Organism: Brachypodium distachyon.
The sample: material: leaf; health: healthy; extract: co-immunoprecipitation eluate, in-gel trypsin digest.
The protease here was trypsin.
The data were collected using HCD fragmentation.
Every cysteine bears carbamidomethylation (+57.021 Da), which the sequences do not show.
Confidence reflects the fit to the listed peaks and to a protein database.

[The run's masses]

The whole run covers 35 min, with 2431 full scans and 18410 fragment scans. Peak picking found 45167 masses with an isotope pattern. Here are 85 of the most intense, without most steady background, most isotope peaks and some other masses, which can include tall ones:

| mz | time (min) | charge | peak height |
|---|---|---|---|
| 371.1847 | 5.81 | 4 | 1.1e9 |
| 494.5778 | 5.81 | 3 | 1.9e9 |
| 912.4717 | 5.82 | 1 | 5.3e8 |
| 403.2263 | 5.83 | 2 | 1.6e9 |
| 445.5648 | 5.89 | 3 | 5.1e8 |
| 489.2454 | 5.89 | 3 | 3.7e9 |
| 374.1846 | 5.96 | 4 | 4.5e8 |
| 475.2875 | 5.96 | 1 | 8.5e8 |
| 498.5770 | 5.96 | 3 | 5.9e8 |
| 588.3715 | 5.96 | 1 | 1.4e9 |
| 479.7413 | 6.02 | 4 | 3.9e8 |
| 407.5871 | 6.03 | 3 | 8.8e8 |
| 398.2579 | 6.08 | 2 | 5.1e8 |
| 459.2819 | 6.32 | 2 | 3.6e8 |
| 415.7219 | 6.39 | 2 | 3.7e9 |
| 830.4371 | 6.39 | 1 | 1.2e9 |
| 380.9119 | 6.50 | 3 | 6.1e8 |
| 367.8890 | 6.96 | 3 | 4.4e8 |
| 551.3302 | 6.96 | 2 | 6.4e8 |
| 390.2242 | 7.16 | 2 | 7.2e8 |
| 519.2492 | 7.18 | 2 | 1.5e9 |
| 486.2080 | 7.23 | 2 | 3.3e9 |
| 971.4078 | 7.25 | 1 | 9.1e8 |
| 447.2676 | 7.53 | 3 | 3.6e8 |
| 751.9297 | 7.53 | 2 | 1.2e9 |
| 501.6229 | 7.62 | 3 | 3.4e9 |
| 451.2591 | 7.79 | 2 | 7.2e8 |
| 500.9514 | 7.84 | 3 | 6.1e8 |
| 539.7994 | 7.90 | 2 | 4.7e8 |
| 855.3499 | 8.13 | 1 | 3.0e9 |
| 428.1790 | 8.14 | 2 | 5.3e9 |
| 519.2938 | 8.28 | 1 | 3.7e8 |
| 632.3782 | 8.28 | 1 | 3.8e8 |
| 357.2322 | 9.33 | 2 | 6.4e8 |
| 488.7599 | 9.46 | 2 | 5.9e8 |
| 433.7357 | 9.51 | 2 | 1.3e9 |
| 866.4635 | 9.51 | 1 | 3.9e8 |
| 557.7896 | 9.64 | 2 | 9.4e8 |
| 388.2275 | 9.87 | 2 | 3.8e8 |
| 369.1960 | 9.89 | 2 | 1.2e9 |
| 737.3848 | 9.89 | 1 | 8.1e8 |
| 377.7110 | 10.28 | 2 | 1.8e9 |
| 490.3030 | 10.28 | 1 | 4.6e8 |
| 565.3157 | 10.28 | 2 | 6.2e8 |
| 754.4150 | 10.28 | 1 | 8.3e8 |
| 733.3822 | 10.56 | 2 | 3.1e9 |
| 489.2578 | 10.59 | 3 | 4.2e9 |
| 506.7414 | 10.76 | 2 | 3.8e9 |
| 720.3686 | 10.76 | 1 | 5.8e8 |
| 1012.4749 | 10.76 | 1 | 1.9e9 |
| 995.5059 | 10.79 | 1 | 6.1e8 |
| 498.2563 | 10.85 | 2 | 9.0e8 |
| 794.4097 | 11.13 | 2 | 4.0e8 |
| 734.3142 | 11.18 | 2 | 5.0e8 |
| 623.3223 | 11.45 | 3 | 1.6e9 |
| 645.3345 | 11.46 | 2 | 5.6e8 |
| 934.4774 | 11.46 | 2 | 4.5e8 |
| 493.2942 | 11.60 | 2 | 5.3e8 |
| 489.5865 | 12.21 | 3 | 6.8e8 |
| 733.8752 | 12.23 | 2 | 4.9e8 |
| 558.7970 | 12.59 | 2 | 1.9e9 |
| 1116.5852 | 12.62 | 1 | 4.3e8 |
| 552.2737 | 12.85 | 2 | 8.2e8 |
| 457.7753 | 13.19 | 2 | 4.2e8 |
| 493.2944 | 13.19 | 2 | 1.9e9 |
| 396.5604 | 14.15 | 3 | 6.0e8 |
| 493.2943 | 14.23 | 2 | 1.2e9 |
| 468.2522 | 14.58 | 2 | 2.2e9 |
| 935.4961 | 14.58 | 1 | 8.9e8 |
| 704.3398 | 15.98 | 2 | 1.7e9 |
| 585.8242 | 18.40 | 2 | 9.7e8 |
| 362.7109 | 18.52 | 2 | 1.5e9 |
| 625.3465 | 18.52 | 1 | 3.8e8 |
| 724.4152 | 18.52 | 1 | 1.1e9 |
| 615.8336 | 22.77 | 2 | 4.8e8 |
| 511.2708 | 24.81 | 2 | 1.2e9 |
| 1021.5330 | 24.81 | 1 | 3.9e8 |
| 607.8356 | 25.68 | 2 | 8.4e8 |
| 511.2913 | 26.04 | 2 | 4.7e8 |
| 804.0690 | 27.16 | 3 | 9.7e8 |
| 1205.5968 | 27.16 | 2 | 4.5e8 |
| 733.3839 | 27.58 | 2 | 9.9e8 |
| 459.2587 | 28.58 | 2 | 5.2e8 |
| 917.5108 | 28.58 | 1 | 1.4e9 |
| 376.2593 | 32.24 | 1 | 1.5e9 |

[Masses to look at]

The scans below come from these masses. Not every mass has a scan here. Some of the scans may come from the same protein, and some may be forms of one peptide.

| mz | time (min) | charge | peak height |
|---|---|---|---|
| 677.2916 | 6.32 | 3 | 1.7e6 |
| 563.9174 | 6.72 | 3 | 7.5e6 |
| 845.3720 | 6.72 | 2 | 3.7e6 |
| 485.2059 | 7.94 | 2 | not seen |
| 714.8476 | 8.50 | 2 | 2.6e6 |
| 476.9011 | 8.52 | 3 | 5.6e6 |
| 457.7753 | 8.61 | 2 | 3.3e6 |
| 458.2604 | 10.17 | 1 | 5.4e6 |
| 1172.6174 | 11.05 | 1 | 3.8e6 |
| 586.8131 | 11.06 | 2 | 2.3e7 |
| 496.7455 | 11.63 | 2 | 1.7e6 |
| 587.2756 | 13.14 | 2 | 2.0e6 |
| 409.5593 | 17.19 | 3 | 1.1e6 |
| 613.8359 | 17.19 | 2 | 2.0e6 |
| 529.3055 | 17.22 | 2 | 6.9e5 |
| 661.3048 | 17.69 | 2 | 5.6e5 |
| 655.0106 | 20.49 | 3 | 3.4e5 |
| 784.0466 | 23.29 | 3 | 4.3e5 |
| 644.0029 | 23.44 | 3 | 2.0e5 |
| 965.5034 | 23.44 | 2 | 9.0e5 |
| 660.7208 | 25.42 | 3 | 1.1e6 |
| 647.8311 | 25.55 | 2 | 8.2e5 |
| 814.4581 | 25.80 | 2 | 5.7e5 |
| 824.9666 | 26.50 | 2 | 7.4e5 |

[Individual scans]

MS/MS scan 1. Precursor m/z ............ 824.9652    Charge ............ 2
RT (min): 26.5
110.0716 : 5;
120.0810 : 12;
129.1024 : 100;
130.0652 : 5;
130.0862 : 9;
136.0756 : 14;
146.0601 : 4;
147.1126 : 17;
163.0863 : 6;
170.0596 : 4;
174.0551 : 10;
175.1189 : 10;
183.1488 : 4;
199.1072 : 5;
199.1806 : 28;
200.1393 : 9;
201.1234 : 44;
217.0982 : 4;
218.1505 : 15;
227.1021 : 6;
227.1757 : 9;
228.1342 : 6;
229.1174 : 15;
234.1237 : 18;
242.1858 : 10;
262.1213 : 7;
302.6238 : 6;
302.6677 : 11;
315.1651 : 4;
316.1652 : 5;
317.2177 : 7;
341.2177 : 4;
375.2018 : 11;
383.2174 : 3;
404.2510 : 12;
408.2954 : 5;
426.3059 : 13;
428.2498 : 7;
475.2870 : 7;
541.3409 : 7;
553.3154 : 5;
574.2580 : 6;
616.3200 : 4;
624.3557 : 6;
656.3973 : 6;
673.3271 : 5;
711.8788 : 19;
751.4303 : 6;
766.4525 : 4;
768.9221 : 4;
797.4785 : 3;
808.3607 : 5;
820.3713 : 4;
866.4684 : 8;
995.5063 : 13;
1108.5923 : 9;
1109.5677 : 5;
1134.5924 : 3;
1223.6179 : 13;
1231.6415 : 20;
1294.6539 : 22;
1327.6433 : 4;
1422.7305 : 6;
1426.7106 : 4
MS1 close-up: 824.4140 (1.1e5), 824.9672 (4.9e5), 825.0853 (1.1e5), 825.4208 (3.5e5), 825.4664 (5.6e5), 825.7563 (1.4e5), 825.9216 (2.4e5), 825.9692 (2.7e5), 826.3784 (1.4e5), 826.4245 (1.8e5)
Labelled peaks:
  129.1024 y1-H2O
  130.0862 y1-NH3
  136.0756 immonium Y
  147.1126 y1
  199.1806 a2
  200.1393 y2-H2O
  201.1234 y2-NH3
  218.1505 y2
  227.1757 b2
  229.1174 internal DI
  242.1858 internal LK
  315.1651 internal KAD
  317.2177 y3
  404.2510 y4
  408.2954 b4-H2O
  426.3059 b4
  428.2498 internal LKAD
  475.2870 y5
  541.3409 b5
  711.8788 y13^2+
  751.4303 y7
  866.4684 y8
  995.5063 y9
  1108.5923 y10
  1223.6179 y11
  1294.6539 y12
  1422.7305 y13
Sequence: ILKADIEDYLASVAK [0.99]
Source protein: Acetyltransferase component of pyruvate dehydrogenase complex (LOC100830020, I1HW51)

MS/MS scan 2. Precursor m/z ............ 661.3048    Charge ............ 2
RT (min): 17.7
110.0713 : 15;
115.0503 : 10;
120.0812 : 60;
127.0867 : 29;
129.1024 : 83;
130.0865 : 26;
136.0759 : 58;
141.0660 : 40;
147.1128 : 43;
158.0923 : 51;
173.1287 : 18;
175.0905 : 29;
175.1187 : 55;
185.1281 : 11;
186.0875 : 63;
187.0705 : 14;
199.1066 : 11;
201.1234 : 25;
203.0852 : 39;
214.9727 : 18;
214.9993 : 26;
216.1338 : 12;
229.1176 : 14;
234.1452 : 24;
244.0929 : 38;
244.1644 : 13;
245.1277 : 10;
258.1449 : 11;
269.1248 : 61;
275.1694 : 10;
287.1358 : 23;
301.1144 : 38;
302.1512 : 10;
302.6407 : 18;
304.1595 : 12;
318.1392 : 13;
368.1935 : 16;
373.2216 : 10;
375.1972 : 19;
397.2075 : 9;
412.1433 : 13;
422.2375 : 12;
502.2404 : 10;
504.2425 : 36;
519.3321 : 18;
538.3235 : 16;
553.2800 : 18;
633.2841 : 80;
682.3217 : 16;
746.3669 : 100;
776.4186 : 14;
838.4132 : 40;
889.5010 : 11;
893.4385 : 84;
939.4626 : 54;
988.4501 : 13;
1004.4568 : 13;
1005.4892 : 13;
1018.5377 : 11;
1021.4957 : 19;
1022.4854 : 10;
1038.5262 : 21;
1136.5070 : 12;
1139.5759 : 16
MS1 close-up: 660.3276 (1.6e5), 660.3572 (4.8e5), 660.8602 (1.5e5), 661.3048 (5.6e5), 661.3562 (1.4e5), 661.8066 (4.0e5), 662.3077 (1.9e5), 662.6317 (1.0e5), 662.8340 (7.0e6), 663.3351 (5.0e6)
Labelled peaks:
  115.0503 b2
  120.0812 immonium F
  158.0923 a3
  175.1187 y1
  186.0875 b3
  187.0705 internal AD
  244.0929 internal DQ
  287.1358 y2-NH3
  301.1144 b4
  304.1595 y2
  375.1972 y3
  412.1433 b5-NH3
  502.2404 y8-H2O^2+
  504.2425 y4
  633.2841 y5
  746.3669 y6
  893.4385 y7
  1004.4568 y8-NH3
  1021.4957 y8
Sequence: GGADQFIEEAER [0.99]
Source protein: T-complex protein 1 subunit eta (LOC100831054, I1HXE7)

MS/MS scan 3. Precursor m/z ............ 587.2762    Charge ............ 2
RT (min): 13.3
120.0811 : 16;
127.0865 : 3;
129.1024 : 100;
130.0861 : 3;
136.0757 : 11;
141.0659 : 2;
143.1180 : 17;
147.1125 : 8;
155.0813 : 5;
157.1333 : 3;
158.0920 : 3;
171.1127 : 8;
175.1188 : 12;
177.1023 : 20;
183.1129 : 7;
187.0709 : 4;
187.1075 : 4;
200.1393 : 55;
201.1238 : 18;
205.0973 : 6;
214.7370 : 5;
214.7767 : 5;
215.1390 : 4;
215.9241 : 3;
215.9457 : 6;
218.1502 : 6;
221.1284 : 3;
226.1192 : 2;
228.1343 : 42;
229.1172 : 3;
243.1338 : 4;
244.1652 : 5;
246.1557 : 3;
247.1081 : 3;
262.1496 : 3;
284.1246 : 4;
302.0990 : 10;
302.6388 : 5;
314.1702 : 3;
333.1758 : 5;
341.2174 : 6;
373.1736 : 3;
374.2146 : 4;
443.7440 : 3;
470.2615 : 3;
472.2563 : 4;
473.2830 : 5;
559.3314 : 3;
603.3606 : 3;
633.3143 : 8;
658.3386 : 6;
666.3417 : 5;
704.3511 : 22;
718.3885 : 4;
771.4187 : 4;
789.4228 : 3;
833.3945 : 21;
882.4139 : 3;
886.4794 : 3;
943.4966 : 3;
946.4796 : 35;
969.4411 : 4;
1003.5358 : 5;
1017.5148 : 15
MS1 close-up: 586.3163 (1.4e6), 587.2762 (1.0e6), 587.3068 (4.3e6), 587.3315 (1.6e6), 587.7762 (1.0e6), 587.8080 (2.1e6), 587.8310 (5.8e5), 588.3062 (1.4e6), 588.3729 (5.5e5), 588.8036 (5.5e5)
Labelled peaks:
  120.0811 immonium F
  129.1024 y1-H2O
  130.0861 y1-NH3
  136.0757 immonium Y
  147.1125 y1
  177.1023 a2
  200.1393 y2-H2O
  201.1238 y2-NH3
  205.0973 b2
  218.1502 y2
  333.1758 y3
  666.3417 y6
  882.4139 y8
  969.4411 y9
Sequence: GFSSEGYIDAK [0.99]
Source protein: 3-oxoacyl-[acyl-carrier-protein] synthase (LOC100823940, I1IY37)

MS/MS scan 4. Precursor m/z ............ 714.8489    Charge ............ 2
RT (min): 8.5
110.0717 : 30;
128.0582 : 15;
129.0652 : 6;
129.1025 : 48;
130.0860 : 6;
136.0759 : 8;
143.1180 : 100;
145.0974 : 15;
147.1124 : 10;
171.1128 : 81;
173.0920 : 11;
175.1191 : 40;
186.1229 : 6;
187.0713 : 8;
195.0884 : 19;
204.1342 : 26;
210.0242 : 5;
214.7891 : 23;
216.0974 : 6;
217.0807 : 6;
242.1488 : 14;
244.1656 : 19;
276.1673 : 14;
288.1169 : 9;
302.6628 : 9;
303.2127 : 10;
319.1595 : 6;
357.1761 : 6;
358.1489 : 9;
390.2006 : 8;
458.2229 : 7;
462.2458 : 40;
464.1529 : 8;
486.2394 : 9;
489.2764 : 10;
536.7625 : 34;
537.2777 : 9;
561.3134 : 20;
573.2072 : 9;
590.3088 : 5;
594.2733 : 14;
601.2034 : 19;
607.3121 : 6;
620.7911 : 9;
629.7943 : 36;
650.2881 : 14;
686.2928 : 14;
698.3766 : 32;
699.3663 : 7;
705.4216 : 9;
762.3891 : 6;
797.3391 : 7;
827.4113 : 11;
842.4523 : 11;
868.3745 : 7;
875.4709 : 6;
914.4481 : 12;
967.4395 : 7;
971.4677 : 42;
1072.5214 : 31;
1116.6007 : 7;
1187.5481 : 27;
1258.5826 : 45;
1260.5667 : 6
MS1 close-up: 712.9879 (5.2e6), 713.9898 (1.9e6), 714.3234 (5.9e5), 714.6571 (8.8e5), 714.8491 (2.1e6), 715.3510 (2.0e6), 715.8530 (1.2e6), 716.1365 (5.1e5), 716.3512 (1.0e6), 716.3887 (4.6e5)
Labelled peaks:
  110.0717 immonium H
  143.1180 a2
  171.1128 b2
  175.1191 y1
  187.0713 internal AD
  217.0807 internal DT
  242.1488 b3
  276.1673 y2
  288.1169 internal ADT
  357.1761 b4
  458.2229 b5
  462.2458 y3
  486.2394 y8^2+
  536.7625 y9^2+
  561.3134 y4
  594.2733 y10^2+
  620.7911 y11-H2O^2+
  629.7943 y11^2+
  698.3766 y5
  827.4113 y6
  868.3745 b9
  914.4481 y7
  967.4395 b10
  971.4677 y8
  1072.5214 y9
  1187.5481 y10
  1258.5826 y11
Sequence: AVADTGSEHVWTR [0.99]
Source protein: Peptidase A1 domain-containing protein (LOC104583891, I1IFX1)

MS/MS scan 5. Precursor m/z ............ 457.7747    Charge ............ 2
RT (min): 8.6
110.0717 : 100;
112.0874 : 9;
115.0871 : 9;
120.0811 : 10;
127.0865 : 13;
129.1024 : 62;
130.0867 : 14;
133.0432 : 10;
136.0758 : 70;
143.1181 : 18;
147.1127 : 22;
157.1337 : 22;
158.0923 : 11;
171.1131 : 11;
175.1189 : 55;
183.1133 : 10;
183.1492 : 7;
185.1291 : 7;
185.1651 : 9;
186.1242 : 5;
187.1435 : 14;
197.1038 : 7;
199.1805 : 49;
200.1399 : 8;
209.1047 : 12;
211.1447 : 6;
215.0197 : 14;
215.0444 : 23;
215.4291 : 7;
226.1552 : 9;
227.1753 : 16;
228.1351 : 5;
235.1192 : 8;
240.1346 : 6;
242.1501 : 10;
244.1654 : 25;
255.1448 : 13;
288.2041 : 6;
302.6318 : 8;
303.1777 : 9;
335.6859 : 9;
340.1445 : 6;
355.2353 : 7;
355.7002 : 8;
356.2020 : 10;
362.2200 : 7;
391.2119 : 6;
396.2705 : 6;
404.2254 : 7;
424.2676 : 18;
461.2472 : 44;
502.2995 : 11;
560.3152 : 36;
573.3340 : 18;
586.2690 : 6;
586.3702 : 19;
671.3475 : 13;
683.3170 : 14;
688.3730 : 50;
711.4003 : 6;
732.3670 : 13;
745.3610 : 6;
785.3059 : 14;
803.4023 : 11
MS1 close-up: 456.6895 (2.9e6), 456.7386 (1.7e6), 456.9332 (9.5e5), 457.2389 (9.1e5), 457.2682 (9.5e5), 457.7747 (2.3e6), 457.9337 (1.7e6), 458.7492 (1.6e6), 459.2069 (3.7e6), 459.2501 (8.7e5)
Labelled peaks:
  112.0874 immonium R-NH3
  158.0923 y1-NH3
  175.1189 y1
  199.1805 a2
  227.1753 b2
  303.1777 y3
  335.6859 y7-H2O^2+
  355.2353 b3
  404.2254 y4
  461.2472 y5
  560.3152 y6
  671.3475 y7-NH3
  688.3730 y7
Sequence: LLQVGTGAR [0.95]
Source protein: Prokaryotic-type class I peptide chain release factors domain-containing protein (LOC100835769, I1IJQ2)

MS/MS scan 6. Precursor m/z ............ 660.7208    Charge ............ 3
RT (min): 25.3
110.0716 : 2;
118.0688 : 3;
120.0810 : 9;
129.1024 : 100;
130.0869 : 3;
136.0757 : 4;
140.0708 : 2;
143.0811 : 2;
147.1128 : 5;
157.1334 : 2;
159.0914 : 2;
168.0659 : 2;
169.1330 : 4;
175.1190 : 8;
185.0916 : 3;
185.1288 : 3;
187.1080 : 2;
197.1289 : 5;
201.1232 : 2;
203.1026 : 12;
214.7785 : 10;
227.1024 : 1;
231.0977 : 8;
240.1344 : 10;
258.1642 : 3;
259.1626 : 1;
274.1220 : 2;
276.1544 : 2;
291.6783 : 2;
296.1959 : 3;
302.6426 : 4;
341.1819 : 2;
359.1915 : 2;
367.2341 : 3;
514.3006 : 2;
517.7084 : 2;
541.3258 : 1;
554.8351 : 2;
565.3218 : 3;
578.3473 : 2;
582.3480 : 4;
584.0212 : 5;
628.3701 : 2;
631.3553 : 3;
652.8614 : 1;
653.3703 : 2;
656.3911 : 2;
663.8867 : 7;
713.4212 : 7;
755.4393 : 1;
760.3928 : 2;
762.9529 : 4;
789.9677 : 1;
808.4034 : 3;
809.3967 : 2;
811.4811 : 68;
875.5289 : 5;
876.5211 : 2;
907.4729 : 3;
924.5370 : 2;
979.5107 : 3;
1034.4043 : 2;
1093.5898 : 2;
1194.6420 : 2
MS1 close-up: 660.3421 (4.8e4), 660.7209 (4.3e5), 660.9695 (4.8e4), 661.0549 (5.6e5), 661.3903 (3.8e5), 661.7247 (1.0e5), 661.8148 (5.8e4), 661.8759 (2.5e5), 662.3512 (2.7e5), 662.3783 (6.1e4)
Labelled peaks:
  120.0810 immonium F
  175.1190 y1
  203.1026 a2
  231.0977 b2
  291.6783 y5^2+
  296.1959 internal PVV
  341.1819 b3-H2O
  359.1915 b3
  367.2341 internal PVVA
  514.3006 internal PVVAF
  541.3258 y16^3+
  554.8351 y11^2+
  565.3218 y5-NH3
  582.3480 y5
  584.0212 y17^3+
  628.3701 y12^2+
  663.8867 y13^2+
  713.4212 y14^2+
  762.9529 y15^2+
  811.4811 y16^2+
  875.5289 y17^2+
  924.5370 y9
Sequence: TEKPVVAFIAGLTAPPGRR [0.99]
Source protein: Succinate--CoA ligase [ADP-forming] subunit alpha, mitochondrial (LOC100843332, I1GT20)

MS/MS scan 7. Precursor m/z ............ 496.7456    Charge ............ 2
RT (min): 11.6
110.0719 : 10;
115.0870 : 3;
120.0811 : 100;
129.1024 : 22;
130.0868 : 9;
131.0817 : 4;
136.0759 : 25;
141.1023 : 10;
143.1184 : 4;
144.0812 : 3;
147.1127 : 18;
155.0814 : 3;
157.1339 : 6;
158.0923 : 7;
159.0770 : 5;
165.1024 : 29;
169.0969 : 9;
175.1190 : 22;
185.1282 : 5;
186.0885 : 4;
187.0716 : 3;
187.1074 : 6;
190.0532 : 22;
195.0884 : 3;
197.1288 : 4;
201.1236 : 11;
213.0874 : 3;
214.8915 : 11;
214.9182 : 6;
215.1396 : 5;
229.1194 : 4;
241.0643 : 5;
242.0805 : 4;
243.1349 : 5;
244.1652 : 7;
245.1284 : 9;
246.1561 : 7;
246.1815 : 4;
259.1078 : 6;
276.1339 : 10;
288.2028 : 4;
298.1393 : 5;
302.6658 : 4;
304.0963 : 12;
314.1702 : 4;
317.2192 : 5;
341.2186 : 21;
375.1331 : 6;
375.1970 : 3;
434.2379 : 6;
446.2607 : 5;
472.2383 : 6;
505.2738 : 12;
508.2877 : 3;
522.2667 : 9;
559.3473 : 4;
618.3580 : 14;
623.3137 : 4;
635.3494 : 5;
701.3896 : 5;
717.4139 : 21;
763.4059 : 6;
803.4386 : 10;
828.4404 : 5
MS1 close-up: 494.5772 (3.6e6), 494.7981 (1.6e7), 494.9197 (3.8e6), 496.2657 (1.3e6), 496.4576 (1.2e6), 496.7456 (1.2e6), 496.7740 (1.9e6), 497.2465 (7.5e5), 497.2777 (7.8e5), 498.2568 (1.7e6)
Labelled peaks:
  158.0923 y1-NH3
  175.1190 y1
  190.0532 b1
  304.0963 b2
  375.1331 b3
  434.2379 y4
  505.2738 y5
  618.3580 y6
  803.4386 y8
Sequence: [Acetyl]-M[Oxidation]NALAATSR [0.99]
Source protein: Glutamate dehydrogenase (LOC100828452, I1J084)
Probable co-eluting peptide: FQSALEAVK [z=2] - y1 147.1127, y2 246.1815, b2 276.1339, y3 317.2192, y4 446.2607, y5 559.3473, y7 717.4139

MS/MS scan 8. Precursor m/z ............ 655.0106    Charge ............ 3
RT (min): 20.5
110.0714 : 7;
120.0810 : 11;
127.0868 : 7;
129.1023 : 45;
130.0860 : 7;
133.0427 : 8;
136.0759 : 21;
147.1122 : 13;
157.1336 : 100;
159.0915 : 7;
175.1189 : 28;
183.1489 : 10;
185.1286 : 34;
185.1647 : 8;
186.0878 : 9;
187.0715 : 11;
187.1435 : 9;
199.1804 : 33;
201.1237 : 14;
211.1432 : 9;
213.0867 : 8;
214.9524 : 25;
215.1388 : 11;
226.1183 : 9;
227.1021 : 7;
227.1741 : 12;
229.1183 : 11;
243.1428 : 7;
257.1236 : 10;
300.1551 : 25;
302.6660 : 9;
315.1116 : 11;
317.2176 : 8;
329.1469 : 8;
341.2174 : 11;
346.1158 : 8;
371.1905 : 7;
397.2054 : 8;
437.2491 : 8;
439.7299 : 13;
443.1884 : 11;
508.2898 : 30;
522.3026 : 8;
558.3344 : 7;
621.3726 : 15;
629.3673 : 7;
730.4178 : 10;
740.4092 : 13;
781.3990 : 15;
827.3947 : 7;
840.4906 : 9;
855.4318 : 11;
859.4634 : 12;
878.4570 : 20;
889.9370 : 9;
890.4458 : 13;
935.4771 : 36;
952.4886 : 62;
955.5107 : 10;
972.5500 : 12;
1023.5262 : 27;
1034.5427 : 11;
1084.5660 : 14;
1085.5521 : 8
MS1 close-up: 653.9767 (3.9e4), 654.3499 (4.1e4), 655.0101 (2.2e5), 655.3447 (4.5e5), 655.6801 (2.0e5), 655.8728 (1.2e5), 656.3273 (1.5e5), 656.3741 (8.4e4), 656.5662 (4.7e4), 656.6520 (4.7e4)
Labelled peaks:
  120.0810 immonium F
  136.0759 immonium Y
  157.1336 a2
  175.1189 y1
  185.1286 b2
  257.1236 internal AAN
  300.1551 b3
  371.1905 b4
  522.3026 y4
  740.4092 y6
  855.4318 y7
  889.9370 y17^2+
  890.4458 y17^2+ isotope
  952.4886 y8
  1023.5262 y9
Sequence: AIDAANAANKAPDAFYALR [0.99]
Source protein: Alanine aminotransferase 2 (LOC100825019, I1I3L2)

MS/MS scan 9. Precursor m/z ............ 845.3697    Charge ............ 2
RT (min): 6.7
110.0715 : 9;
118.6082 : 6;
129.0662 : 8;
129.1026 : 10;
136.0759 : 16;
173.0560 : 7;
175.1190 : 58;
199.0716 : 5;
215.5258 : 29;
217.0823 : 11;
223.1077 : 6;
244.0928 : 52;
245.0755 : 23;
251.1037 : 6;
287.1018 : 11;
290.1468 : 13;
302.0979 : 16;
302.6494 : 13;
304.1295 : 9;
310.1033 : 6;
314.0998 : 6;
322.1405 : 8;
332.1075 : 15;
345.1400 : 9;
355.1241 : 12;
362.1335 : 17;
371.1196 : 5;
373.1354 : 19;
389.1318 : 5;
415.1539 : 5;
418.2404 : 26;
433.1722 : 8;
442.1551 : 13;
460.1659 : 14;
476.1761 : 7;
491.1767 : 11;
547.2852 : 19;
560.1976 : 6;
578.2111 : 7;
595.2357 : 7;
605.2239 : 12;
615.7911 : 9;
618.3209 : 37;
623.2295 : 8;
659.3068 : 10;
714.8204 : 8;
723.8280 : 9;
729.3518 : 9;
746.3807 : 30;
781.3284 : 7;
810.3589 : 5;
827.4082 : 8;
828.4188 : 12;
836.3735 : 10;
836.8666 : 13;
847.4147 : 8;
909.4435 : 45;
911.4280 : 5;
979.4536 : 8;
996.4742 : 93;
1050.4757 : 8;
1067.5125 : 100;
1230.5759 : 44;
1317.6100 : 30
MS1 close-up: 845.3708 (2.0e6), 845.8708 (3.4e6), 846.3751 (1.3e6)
Labelled peaks:
  129.0662 b2
  136.0759 immonium Y
  173.0560 internal GD
  175.1190 y1
  199.0716 internal ES-H2O
  217.0823 internal ES
  223.1077 internal SY-CO
  244.0928 b3
  245.0755 internal DE
  251.1037 internal SY
  290.1468 y2
  302.0979 internal GDE
  304.1295 internal SYA-H2O
  314.0998 internal DES-H2O
  322.1405 internal SYA
  332.1075 internal DES
  345.1400 a4
  355.1241 b4-H2O
  373.1354 b4
  389.1318 internal GDES
  418.2404 y3
  442.1551 b5-H2O
  460.1659 b5
  547.2852 y4
  595.2357 a6
  605.2239 b6-H2O
  615.7911 y10^2+
  618.3209 y5
  623.2295 b6
  659.3068 y11^2+
  714.8204 y12-H2O^2+
  723.8280 y12^2+
  729.3518 y6-NH3
  746.3807 y6
  836.3735 precursor-H2O^2+
  909.4435 y7
  979.4536 y8-NH3
  996.4742 y8
  1050.4757 y9-NH3
  1067.5125 y9
  1230.5759 y10
  1317.6100 y11
Sequence: AGDESYASYQAEKDR [0.99]
Source protein: Alanine aminotransferase 2 (LOC100825019, I1I3L2)

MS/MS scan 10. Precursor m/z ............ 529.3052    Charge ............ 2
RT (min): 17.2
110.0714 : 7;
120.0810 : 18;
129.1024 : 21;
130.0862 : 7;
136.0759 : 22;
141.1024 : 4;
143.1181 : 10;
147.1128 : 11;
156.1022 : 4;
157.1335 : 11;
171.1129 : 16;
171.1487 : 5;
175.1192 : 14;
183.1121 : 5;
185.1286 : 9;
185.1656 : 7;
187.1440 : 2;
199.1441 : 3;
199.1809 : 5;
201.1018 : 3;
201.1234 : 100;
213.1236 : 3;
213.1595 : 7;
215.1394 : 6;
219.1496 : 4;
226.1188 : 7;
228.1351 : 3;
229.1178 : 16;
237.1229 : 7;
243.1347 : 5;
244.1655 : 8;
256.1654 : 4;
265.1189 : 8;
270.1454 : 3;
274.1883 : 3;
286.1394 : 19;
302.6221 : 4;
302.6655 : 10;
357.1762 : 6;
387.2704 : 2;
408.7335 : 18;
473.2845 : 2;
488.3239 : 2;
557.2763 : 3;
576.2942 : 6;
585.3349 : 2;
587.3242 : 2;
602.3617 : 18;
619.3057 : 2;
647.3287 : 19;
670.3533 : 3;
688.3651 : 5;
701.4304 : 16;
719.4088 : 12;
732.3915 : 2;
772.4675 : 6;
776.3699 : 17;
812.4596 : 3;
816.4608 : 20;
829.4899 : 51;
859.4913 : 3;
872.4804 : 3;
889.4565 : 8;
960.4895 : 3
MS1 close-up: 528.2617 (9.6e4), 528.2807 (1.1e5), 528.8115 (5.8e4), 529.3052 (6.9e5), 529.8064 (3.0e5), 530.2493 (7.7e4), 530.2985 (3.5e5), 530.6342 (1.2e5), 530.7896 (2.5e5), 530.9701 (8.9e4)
Labelled peaks:
  143.1181 internal IG-CO
  171.1129 internal IG
  175.1192 y1
  185.1656 internal IV-CO
  187.1440 internal TI-CO
  201.1234 a2
  213.1595 internal IV
  215.1394 internal TI
  228.1351 internal GAV
  229.1178 b2
  274.1883 y2
  286.1394 b3
  357.1762 b4
  387.2704 y3
  488.3239 y4
  585.3349 y5-NH3
  602.3617 y5
  701.4304 y6
  772.4675 y7
  812.4596 y8-NH3
  829.4899 y8
Sequence: DIGAVNTIVR [0.99]
Source protein: shikimate dehydrogenase (NADP(+)) (LOC100830448, A0A0Q3EJC2)

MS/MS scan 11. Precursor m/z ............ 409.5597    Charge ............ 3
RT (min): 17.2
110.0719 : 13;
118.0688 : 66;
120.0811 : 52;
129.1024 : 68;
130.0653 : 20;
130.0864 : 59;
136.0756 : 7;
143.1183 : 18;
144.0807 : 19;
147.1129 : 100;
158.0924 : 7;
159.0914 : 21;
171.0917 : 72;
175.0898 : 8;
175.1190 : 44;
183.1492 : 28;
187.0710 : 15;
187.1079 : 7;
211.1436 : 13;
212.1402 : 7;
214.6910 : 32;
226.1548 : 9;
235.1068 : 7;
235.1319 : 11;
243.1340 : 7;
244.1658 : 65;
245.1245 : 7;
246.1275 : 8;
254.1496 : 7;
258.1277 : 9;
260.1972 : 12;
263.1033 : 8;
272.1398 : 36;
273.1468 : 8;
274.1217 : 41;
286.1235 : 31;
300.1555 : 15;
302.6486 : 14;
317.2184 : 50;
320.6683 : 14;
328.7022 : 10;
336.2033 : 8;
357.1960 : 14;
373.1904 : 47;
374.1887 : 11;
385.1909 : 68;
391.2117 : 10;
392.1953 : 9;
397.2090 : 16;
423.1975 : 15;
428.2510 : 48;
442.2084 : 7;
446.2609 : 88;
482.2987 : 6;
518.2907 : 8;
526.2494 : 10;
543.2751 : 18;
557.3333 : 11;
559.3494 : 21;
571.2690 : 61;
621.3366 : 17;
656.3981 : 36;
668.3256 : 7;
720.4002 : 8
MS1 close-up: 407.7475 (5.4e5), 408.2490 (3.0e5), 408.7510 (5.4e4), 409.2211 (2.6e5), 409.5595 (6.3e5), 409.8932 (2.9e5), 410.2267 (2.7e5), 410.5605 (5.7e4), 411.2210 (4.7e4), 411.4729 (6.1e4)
Labelled peaks:
  129.1024 y1-H2O
  130.0864 y1-NH3
  147.1129 y1
  260.1972 y2
  300.1555 internal ADL
  317.2184 y3
  328.7022 y6^2+
  391.2117 b7^2+
  397.2090 internal ADLP
  428.2510 y4-H2O
  446.2609 y4
  559.3494 y5
  656.3981 y6
Sequence: RDADLPLEGLK [0.90]
Source protein: Uncharacterized protein (BRADI_4g31206v3, A0A0Q3EVP4)

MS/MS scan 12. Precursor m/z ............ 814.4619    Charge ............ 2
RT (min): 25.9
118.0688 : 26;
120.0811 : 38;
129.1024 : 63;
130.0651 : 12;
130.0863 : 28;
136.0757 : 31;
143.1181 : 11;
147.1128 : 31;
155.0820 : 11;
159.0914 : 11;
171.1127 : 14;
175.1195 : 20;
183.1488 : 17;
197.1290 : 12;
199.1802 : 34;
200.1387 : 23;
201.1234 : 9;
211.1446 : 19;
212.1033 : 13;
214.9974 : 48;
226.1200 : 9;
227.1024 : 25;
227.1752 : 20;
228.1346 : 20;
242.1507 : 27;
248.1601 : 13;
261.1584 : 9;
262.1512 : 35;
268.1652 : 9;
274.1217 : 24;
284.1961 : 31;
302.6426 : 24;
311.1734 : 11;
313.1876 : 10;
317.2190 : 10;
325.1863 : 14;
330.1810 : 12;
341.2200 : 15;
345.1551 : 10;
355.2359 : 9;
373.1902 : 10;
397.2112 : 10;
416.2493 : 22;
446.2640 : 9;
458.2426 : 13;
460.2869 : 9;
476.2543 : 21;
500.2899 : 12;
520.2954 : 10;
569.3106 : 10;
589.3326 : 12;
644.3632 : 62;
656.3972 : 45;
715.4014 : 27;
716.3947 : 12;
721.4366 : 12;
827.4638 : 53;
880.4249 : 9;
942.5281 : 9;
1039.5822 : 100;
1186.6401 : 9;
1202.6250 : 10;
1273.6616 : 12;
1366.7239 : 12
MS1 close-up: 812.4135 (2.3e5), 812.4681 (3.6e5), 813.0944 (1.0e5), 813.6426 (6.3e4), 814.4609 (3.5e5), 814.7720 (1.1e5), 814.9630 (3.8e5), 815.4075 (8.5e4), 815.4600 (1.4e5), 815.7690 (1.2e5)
Labelled peaks:
  120.0811 immonium F
  129.1024 y1-H2O
  130.0863 y1-NH3
  147.1128 y1
  199.1802 a2
  227.1752 b2
  242.1507 internal LGA
  248.1601 y2
  284.1961 b3
  325.1863 internal PNI
  355.2359 b4
  397.2112 internal PAEV
  520.2954 y10^2+
  589.3326 b6
  644.3632 y6
  715.4014 y7
  942.5281 y9
  1039.5822 y10
  1186.6401 y11
  1273.6616 y12
Sequence: LLGASFPNIAPAEVTK [0.99]
Source protein: Importin N-terminal domain-containing protein (LOC100833436, A0A0Q3GNG3)

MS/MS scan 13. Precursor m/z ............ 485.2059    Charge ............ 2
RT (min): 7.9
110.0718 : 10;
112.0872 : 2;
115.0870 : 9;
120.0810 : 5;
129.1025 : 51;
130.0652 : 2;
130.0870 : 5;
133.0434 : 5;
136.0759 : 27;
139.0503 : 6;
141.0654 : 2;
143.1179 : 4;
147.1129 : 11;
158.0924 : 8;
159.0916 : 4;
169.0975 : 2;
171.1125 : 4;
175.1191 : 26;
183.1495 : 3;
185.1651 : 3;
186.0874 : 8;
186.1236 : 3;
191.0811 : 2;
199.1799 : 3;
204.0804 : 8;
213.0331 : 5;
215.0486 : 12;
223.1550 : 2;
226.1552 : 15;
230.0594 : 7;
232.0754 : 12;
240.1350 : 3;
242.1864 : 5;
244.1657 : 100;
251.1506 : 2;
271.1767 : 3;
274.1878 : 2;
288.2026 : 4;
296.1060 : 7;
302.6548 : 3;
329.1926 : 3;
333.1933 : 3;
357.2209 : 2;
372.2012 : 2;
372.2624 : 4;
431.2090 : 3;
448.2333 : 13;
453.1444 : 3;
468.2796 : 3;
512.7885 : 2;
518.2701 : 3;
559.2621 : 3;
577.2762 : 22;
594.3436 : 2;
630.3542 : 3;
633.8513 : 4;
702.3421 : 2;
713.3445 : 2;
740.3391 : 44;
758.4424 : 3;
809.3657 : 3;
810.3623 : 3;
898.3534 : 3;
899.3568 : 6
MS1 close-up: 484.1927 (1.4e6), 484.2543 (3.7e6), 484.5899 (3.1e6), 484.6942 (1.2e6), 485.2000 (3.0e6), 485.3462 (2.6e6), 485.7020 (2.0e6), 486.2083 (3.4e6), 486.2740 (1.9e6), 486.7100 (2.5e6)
Labelled peaks: none
Sequence: not identified

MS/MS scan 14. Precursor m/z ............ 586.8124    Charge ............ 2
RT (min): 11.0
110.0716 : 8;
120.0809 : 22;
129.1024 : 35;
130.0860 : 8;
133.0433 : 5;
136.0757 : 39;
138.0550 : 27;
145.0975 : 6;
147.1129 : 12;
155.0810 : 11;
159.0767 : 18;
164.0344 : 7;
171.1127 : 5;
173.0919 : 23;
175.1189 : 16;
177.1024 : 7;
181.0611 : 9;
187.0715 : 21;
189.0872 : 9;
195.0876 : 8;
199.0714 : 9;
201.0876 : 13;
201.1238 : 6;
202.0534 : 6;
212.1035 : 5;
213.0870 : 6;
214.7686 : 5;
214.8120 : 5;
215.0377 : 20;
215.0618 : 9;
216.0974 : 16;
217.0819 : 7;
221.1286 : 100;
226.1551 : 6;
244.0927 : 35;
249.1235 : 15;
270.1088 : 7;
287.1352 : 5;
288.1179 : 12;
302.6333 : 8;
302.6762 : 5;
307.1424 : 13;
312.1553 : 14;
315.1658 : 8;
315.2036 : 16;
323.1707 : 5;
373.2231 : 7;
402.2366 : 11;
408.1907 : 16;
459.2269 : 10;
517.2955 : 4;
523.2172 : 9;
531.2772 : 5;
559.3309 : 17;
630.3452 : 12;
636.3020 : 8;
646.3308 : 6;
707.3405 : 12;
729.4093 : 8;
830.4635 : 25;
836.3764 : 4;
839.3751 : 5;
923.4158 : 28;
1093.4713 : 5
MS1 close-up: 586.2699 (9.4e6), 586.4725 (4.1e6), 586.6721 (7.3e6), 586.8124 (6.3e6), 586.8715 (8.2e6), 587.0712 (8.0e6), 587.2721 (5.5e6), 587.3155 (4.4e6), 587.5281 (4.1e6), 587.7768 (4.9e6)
Labelled peaks:
  129.1024 y1-H2O
  130.0860 y1-NH3
  147.1129 y1
  159.0767 a2
  187.0715 b2
  201.1238 y2-NH3
  216.0974 a3
  244.0927 b3
  315.2036 y3
  402.2366 y4
  531.2772 y5
  630.3452 y6
  729.4093 y7
  830.4635 y8
Sequence: DAGVTVVESPAK [0.99]
Source protein: Succinate--CoA ligase [ADP-forming] subunit alpha, mitochondrial (LOC100843332, I1GT20)
Probable co-eluting peptide: TFSEALDTCK [z=2] - b2 249.1235, y2 307.1424, y3 408.1907, y4 523.2172, y5 636.3020, y6 707.3405, y7 836.3764, y8 923.4158

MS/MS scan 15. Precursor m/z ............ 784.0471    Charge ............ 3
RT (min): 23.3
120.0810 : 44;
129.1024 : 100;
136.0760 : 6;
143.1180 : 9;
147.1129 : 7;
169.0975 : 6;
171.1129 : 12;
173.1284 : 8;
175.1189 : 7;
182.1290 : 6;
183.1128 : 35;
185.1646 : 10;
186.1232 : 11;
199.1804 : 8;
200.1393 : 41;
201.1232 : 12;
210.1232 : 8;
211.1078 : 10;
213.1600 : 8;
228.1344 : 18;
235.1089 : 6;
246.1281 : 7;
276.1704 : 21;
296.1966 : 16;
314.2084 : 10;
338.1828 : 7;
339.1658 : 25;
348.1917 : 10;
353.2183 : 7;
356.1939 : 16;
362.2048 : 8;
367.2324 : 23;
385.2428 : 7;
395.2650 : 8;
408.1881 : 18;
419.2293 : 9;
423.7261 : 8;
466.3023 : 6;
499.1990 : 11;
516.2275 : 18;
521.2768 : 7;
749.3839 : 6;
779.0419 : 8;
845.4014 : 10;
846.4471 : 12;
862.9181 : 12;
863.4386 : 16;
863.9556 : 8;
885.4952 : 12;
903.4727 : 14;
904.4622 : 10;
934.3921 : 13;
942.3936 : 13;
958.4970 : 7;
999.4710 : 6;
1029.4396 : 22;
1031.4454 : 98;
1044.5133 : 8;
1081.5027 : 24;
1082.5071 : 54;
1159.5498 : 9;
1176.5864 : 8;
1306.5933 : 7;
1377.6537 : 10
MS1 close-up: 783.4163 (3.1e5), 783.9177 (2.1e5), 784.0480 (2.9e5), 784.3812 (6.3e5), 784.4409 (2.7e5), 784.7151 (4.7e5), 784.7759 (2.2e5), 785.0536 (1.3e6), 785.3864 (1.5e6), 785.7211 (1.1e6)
Labelled peaks:
  120.0810 immonium F
  129.1024 y1-H2O
  147.1129 y1
  186.1232 a3
  338.1828 y7-NH3^2+
  423.7261 y9^2+
  749.3839 y8
  846.4471 y9
  903.4727 y10
Sequence: AAAQTEDGPCVTFVGPGGAGNFVK [0.60]; else none of these [0.40]
Source protein: 6-phosphogluconate dehydrogenase, decarboxylating (BRADI_1g54350v3, A0A2K2DRD6), if the peptide is right

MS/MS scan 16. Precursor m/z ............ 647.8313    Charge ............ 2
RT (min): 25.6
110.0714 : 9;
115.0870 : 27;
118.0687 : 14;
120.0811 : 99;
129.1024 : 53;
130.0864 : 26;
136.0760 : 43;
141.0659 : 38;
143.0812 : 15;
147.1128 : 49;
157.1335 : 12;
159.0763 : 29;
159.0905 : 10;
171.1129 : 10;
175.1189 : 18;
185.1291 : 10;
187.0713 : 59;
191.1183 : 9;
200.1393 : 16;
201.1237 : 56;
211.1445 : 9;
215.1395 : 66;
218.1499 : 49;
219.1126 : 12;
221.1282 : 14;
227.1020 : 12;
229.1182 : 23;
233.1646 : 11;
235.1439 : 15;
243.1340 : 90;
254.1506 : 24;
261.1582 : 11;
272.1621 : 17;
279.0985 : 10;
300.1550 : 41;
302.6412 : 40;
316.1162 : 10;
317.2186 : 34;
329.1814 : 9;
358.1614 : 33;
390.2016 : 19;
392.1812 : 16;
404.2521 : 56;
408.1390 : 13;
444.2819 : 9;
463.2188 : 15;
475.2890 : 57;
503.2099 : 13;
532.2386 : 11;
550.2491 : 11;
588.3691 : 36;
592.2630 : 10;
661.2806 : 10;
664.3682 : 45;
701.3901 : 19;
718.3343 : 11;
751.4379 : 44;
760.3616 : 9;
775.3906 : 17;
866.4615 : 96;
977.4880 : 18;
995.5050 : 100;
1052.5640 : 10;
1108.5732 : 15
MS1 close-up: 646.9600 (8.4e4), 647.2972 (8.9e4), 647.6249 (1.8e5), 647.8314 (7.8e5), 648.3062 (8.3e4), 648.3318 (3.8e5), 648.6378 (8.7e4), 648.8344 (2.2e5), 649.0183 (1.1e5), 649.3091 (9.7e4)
Compared with scan 1, this peptide measures about 354.27 Da lighter. Recurring here: that scan's y1, y2, y3, y4, y5, y7, y8 and y9. Shifted by that mass: that scan's b5 to 187.0713 (b2 here).
Labelled peaks:
  129.1024 y1-H2O
  130.0864 y1-NH3
  136.0760 immonium Y
  147.1128 y1
  157.1335 internal LA-CO
  159.0763 a2
  171.1129 internal VA
  185.1291 internal LA
  187.0713 b2
  200.1393 y2-H2O
  201.1237 y2-NH3
  215.1395 internal IE-CO
  218.1499 y2
  229.1182 internal DI
  243.1340 internal IE
  272.1621 a3
  279.0985 internal DY
  300.1550 b3
  317.2186 y3
  329.1814 internal ASVA
  358.1614 internal DIE
  392.1812 internal DYL
  404.2521 y4
  408.1390 internal EDY
  463.2188 internal DYLA
  475.2890 y5
  588.3691 y6
  751.4379 y7
  866.4615 y8
  977.4880 y9-H2O
  995.5050 y9
Sequence: ADIEDYLASVAK [0.99]
Source protein: Acetyltransferase component of pyruvate dehydrogenase complex (LOC100830020, I1HW51)

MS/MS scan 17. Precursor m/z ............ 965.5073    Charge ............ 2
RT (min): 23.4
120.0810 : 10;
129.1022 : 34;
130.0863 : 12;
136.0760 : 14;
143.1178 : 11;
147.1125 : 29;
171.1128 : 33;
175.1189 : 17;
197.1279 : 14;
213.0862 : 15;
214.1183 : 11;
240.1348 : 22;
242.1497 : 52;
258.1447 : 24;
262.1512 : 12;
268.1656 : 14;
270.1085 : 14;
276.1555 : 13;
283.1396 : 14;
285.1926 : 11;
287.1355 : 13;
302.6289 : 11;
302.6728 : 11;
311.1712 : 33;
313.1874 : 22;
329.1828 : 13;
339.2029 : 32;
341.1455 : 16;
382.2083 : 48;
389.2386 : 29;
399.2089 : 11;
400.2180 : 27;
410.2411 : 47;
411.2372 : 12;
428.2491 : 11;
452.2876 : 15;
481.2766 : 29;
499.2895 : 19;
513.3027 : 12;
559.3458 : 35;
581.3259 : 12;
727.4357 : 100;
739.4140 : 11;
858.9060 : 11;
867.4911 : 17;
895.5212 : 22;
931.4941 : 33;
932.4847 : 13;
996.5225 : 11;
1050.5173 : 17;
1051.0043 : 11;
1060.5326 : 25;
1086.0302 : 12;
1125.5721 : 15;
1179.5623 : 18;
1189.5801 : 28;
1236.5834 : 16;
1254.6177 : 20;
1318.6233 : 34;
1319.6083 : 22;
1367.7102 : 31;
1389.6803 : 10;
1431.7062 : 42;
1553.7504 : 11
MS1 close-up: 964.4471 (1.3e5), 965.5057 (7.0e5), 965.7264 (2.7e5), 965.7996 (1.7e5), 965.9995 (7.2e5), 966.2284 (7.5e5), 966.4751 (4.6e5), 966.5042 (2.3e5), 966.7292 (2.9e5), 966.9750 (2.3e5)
Labelled peaks:
  129.1022 y1-H2O
  130.0863 y1-NH3
  143.1178 a2
  147.1125 y1
  171.1128 b2
  214.1183 internal AAA
  242.1497 b3
  258.1447 y2-H2O
  276.1555 y2
  285.1926 a4
  313.1874 b4
  329.1828 internal AASV
  339.2029 internal PAGL
  382.2083 b5-H2O
  389.2386 y3
  400.2180 b5
  452.2876 internal PAGLL
  481.2766 b6-H2O
  499.2895 b6
  559.3458 y5
  581.3259 internal PAGLLE
  727.4357 y7
  867.4911 y9-CH4SO
  931.4941 y9
  1060.5326 y10
  1189.5801 y11
  1254.6177 y12-CH4SO
  1318.6233 y12
  1367.7102 y13-CH4SO
  1431.7062 y13
Sequence: VAAASVLEEEGM[Oxidation]PAGLLEK [0.90]
Source protein: 6-phosphogluconate dehydrogenase, decarboxylating (BRADI_1g54350v3, A0A2K2DRD6)

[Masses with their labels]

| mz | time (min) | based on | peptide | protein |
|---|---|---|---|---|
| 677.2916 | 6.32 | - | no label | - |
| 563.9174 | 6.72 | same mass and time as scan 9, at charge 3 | AGDESYASYQAEKDR | Alanine aminotransferase 2 (I1I3L2) |
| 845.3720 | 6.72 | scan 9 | AGDESYASYQAEKDR | Alanine aminotransferase 2 (I1I3L2) |
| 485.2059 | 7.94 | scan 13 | no label | - |
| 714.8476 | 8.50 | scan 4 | AVADTGSEHVWTR | Peptidase A1 domain-containing protein (I1IFX1) |
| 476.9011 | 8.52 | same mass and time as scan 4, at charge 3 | AVADTGSEHVWTR | Peptidase A1 domain-containing protein (I1IFX1) |
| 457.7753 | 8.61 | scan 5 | LLQVGTGAR | Prokaryotic-type class I peptide chain release factors domain-containing protein (I1IJQ2) |
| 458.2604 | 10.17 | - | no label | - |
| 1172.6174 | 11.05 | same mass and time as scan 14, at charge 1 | DAGVTVVESPAK | Succinate--CoA ligase [ADP-forming] subunit alpha, mitochondrial (I1GT20) |
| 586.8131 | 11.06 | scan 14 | DAGVTVVESPAK | Succinate--CoA ligase [ADP-forming] subunit alpha, mitochondrial (I1GT20) |
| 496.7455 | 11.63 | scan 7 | [Acetyl]-M[Oxidation]NALAATSR | Glutamate dehydrogenase (I1J084) |
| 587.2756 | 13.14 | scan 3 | GFSSEGYIDAK | 3-oxoacyl-[acyl-carrier-protein] synthase (I1IY37) |
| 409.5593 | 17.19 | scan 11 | RDADLPLEGLK | Uncharacterized protein (A0A0Q3EVP4) |
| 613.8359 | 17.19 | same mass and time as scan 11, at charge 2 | RDADLPLEGLK | Uncharacterized protein (A0A0Q3EVP4) |
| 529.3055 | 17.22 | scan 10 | DIGAVNTIVR | shikimate dehydrogenase (NADP(+)) (A0A0Q3EJC2) |
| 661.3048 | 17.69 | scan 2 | GGADQFIEEAER | T-complex protein 1 subunit eta (I1HXE7) |
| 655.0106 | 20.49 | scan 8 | AIDAANAANKAPDAFYALR | Alanine aminotransferase 2 (I1I3L2) |
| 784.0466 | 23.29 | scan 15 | AAAQTEDGPCVTFVGPGGAGNFVK (uncertain) | 6-phosphogluconate dehydrogenase, decarboxylating (A0A2K2DRD6), if the peptide is right |
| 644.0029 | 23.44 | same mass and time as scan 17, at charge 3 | VAAASVLEEEGM[Oxidation]PAGLLEK | 6-phosphogluconate dehydrogenase, decarboxylating (A0A2K2DRD6) |
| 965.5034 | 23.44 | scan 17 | VAAASVLEEEGM[Oxidation]PAGLLEK | 6-phosphogluconate dehydrogenase, decarboxylating (A0A2K2DRD6) |
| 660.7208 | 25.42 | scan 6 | TEKPVVAFIAGLTAPPGRR | Succinate--CoA ligase [ADP-forming] subunit alpha, mitochondrial (I1GT20) |
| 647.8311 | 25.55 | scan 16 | ADIEDYLASVAK | Acetyltransferase component of pyruvate dehydrogenase complex (I1HW51) |
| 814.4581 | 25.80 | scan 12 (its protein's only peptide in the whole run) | LLGASFPNIAPAEVTK | Importin N-terminal domain-containing protein (A0A0Q3GNG3) (rests on one peptide) |
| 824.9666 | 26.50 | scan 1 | ILKADIEDYLASVAK | Acetyltransferase component of pyruvate dehydrogenase complex (I1HW51) |

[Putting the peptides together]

- Scans 1 and 16: 2 peptides of Acetyltransferase component of pyruvate dehydrogenase complex (LOC100830020, I1HW51). These scans cover residues 288-302 of its 546 residues.
- Scans 6 and 14: 2 peptides of Succinate--CoA ligase [ADP-forming] subunit alpha, mitochondrial (LOC100843332, I1GT20). These scans cover residues 258-276 and 300-311 of its 327 residues.
- Scans 8 and 9: 2 peptides of Alanine aminotransferase 2 (LOC100825019, I1I3L2). These scans cover residues 351-365 and 408-426 of its 481 residues.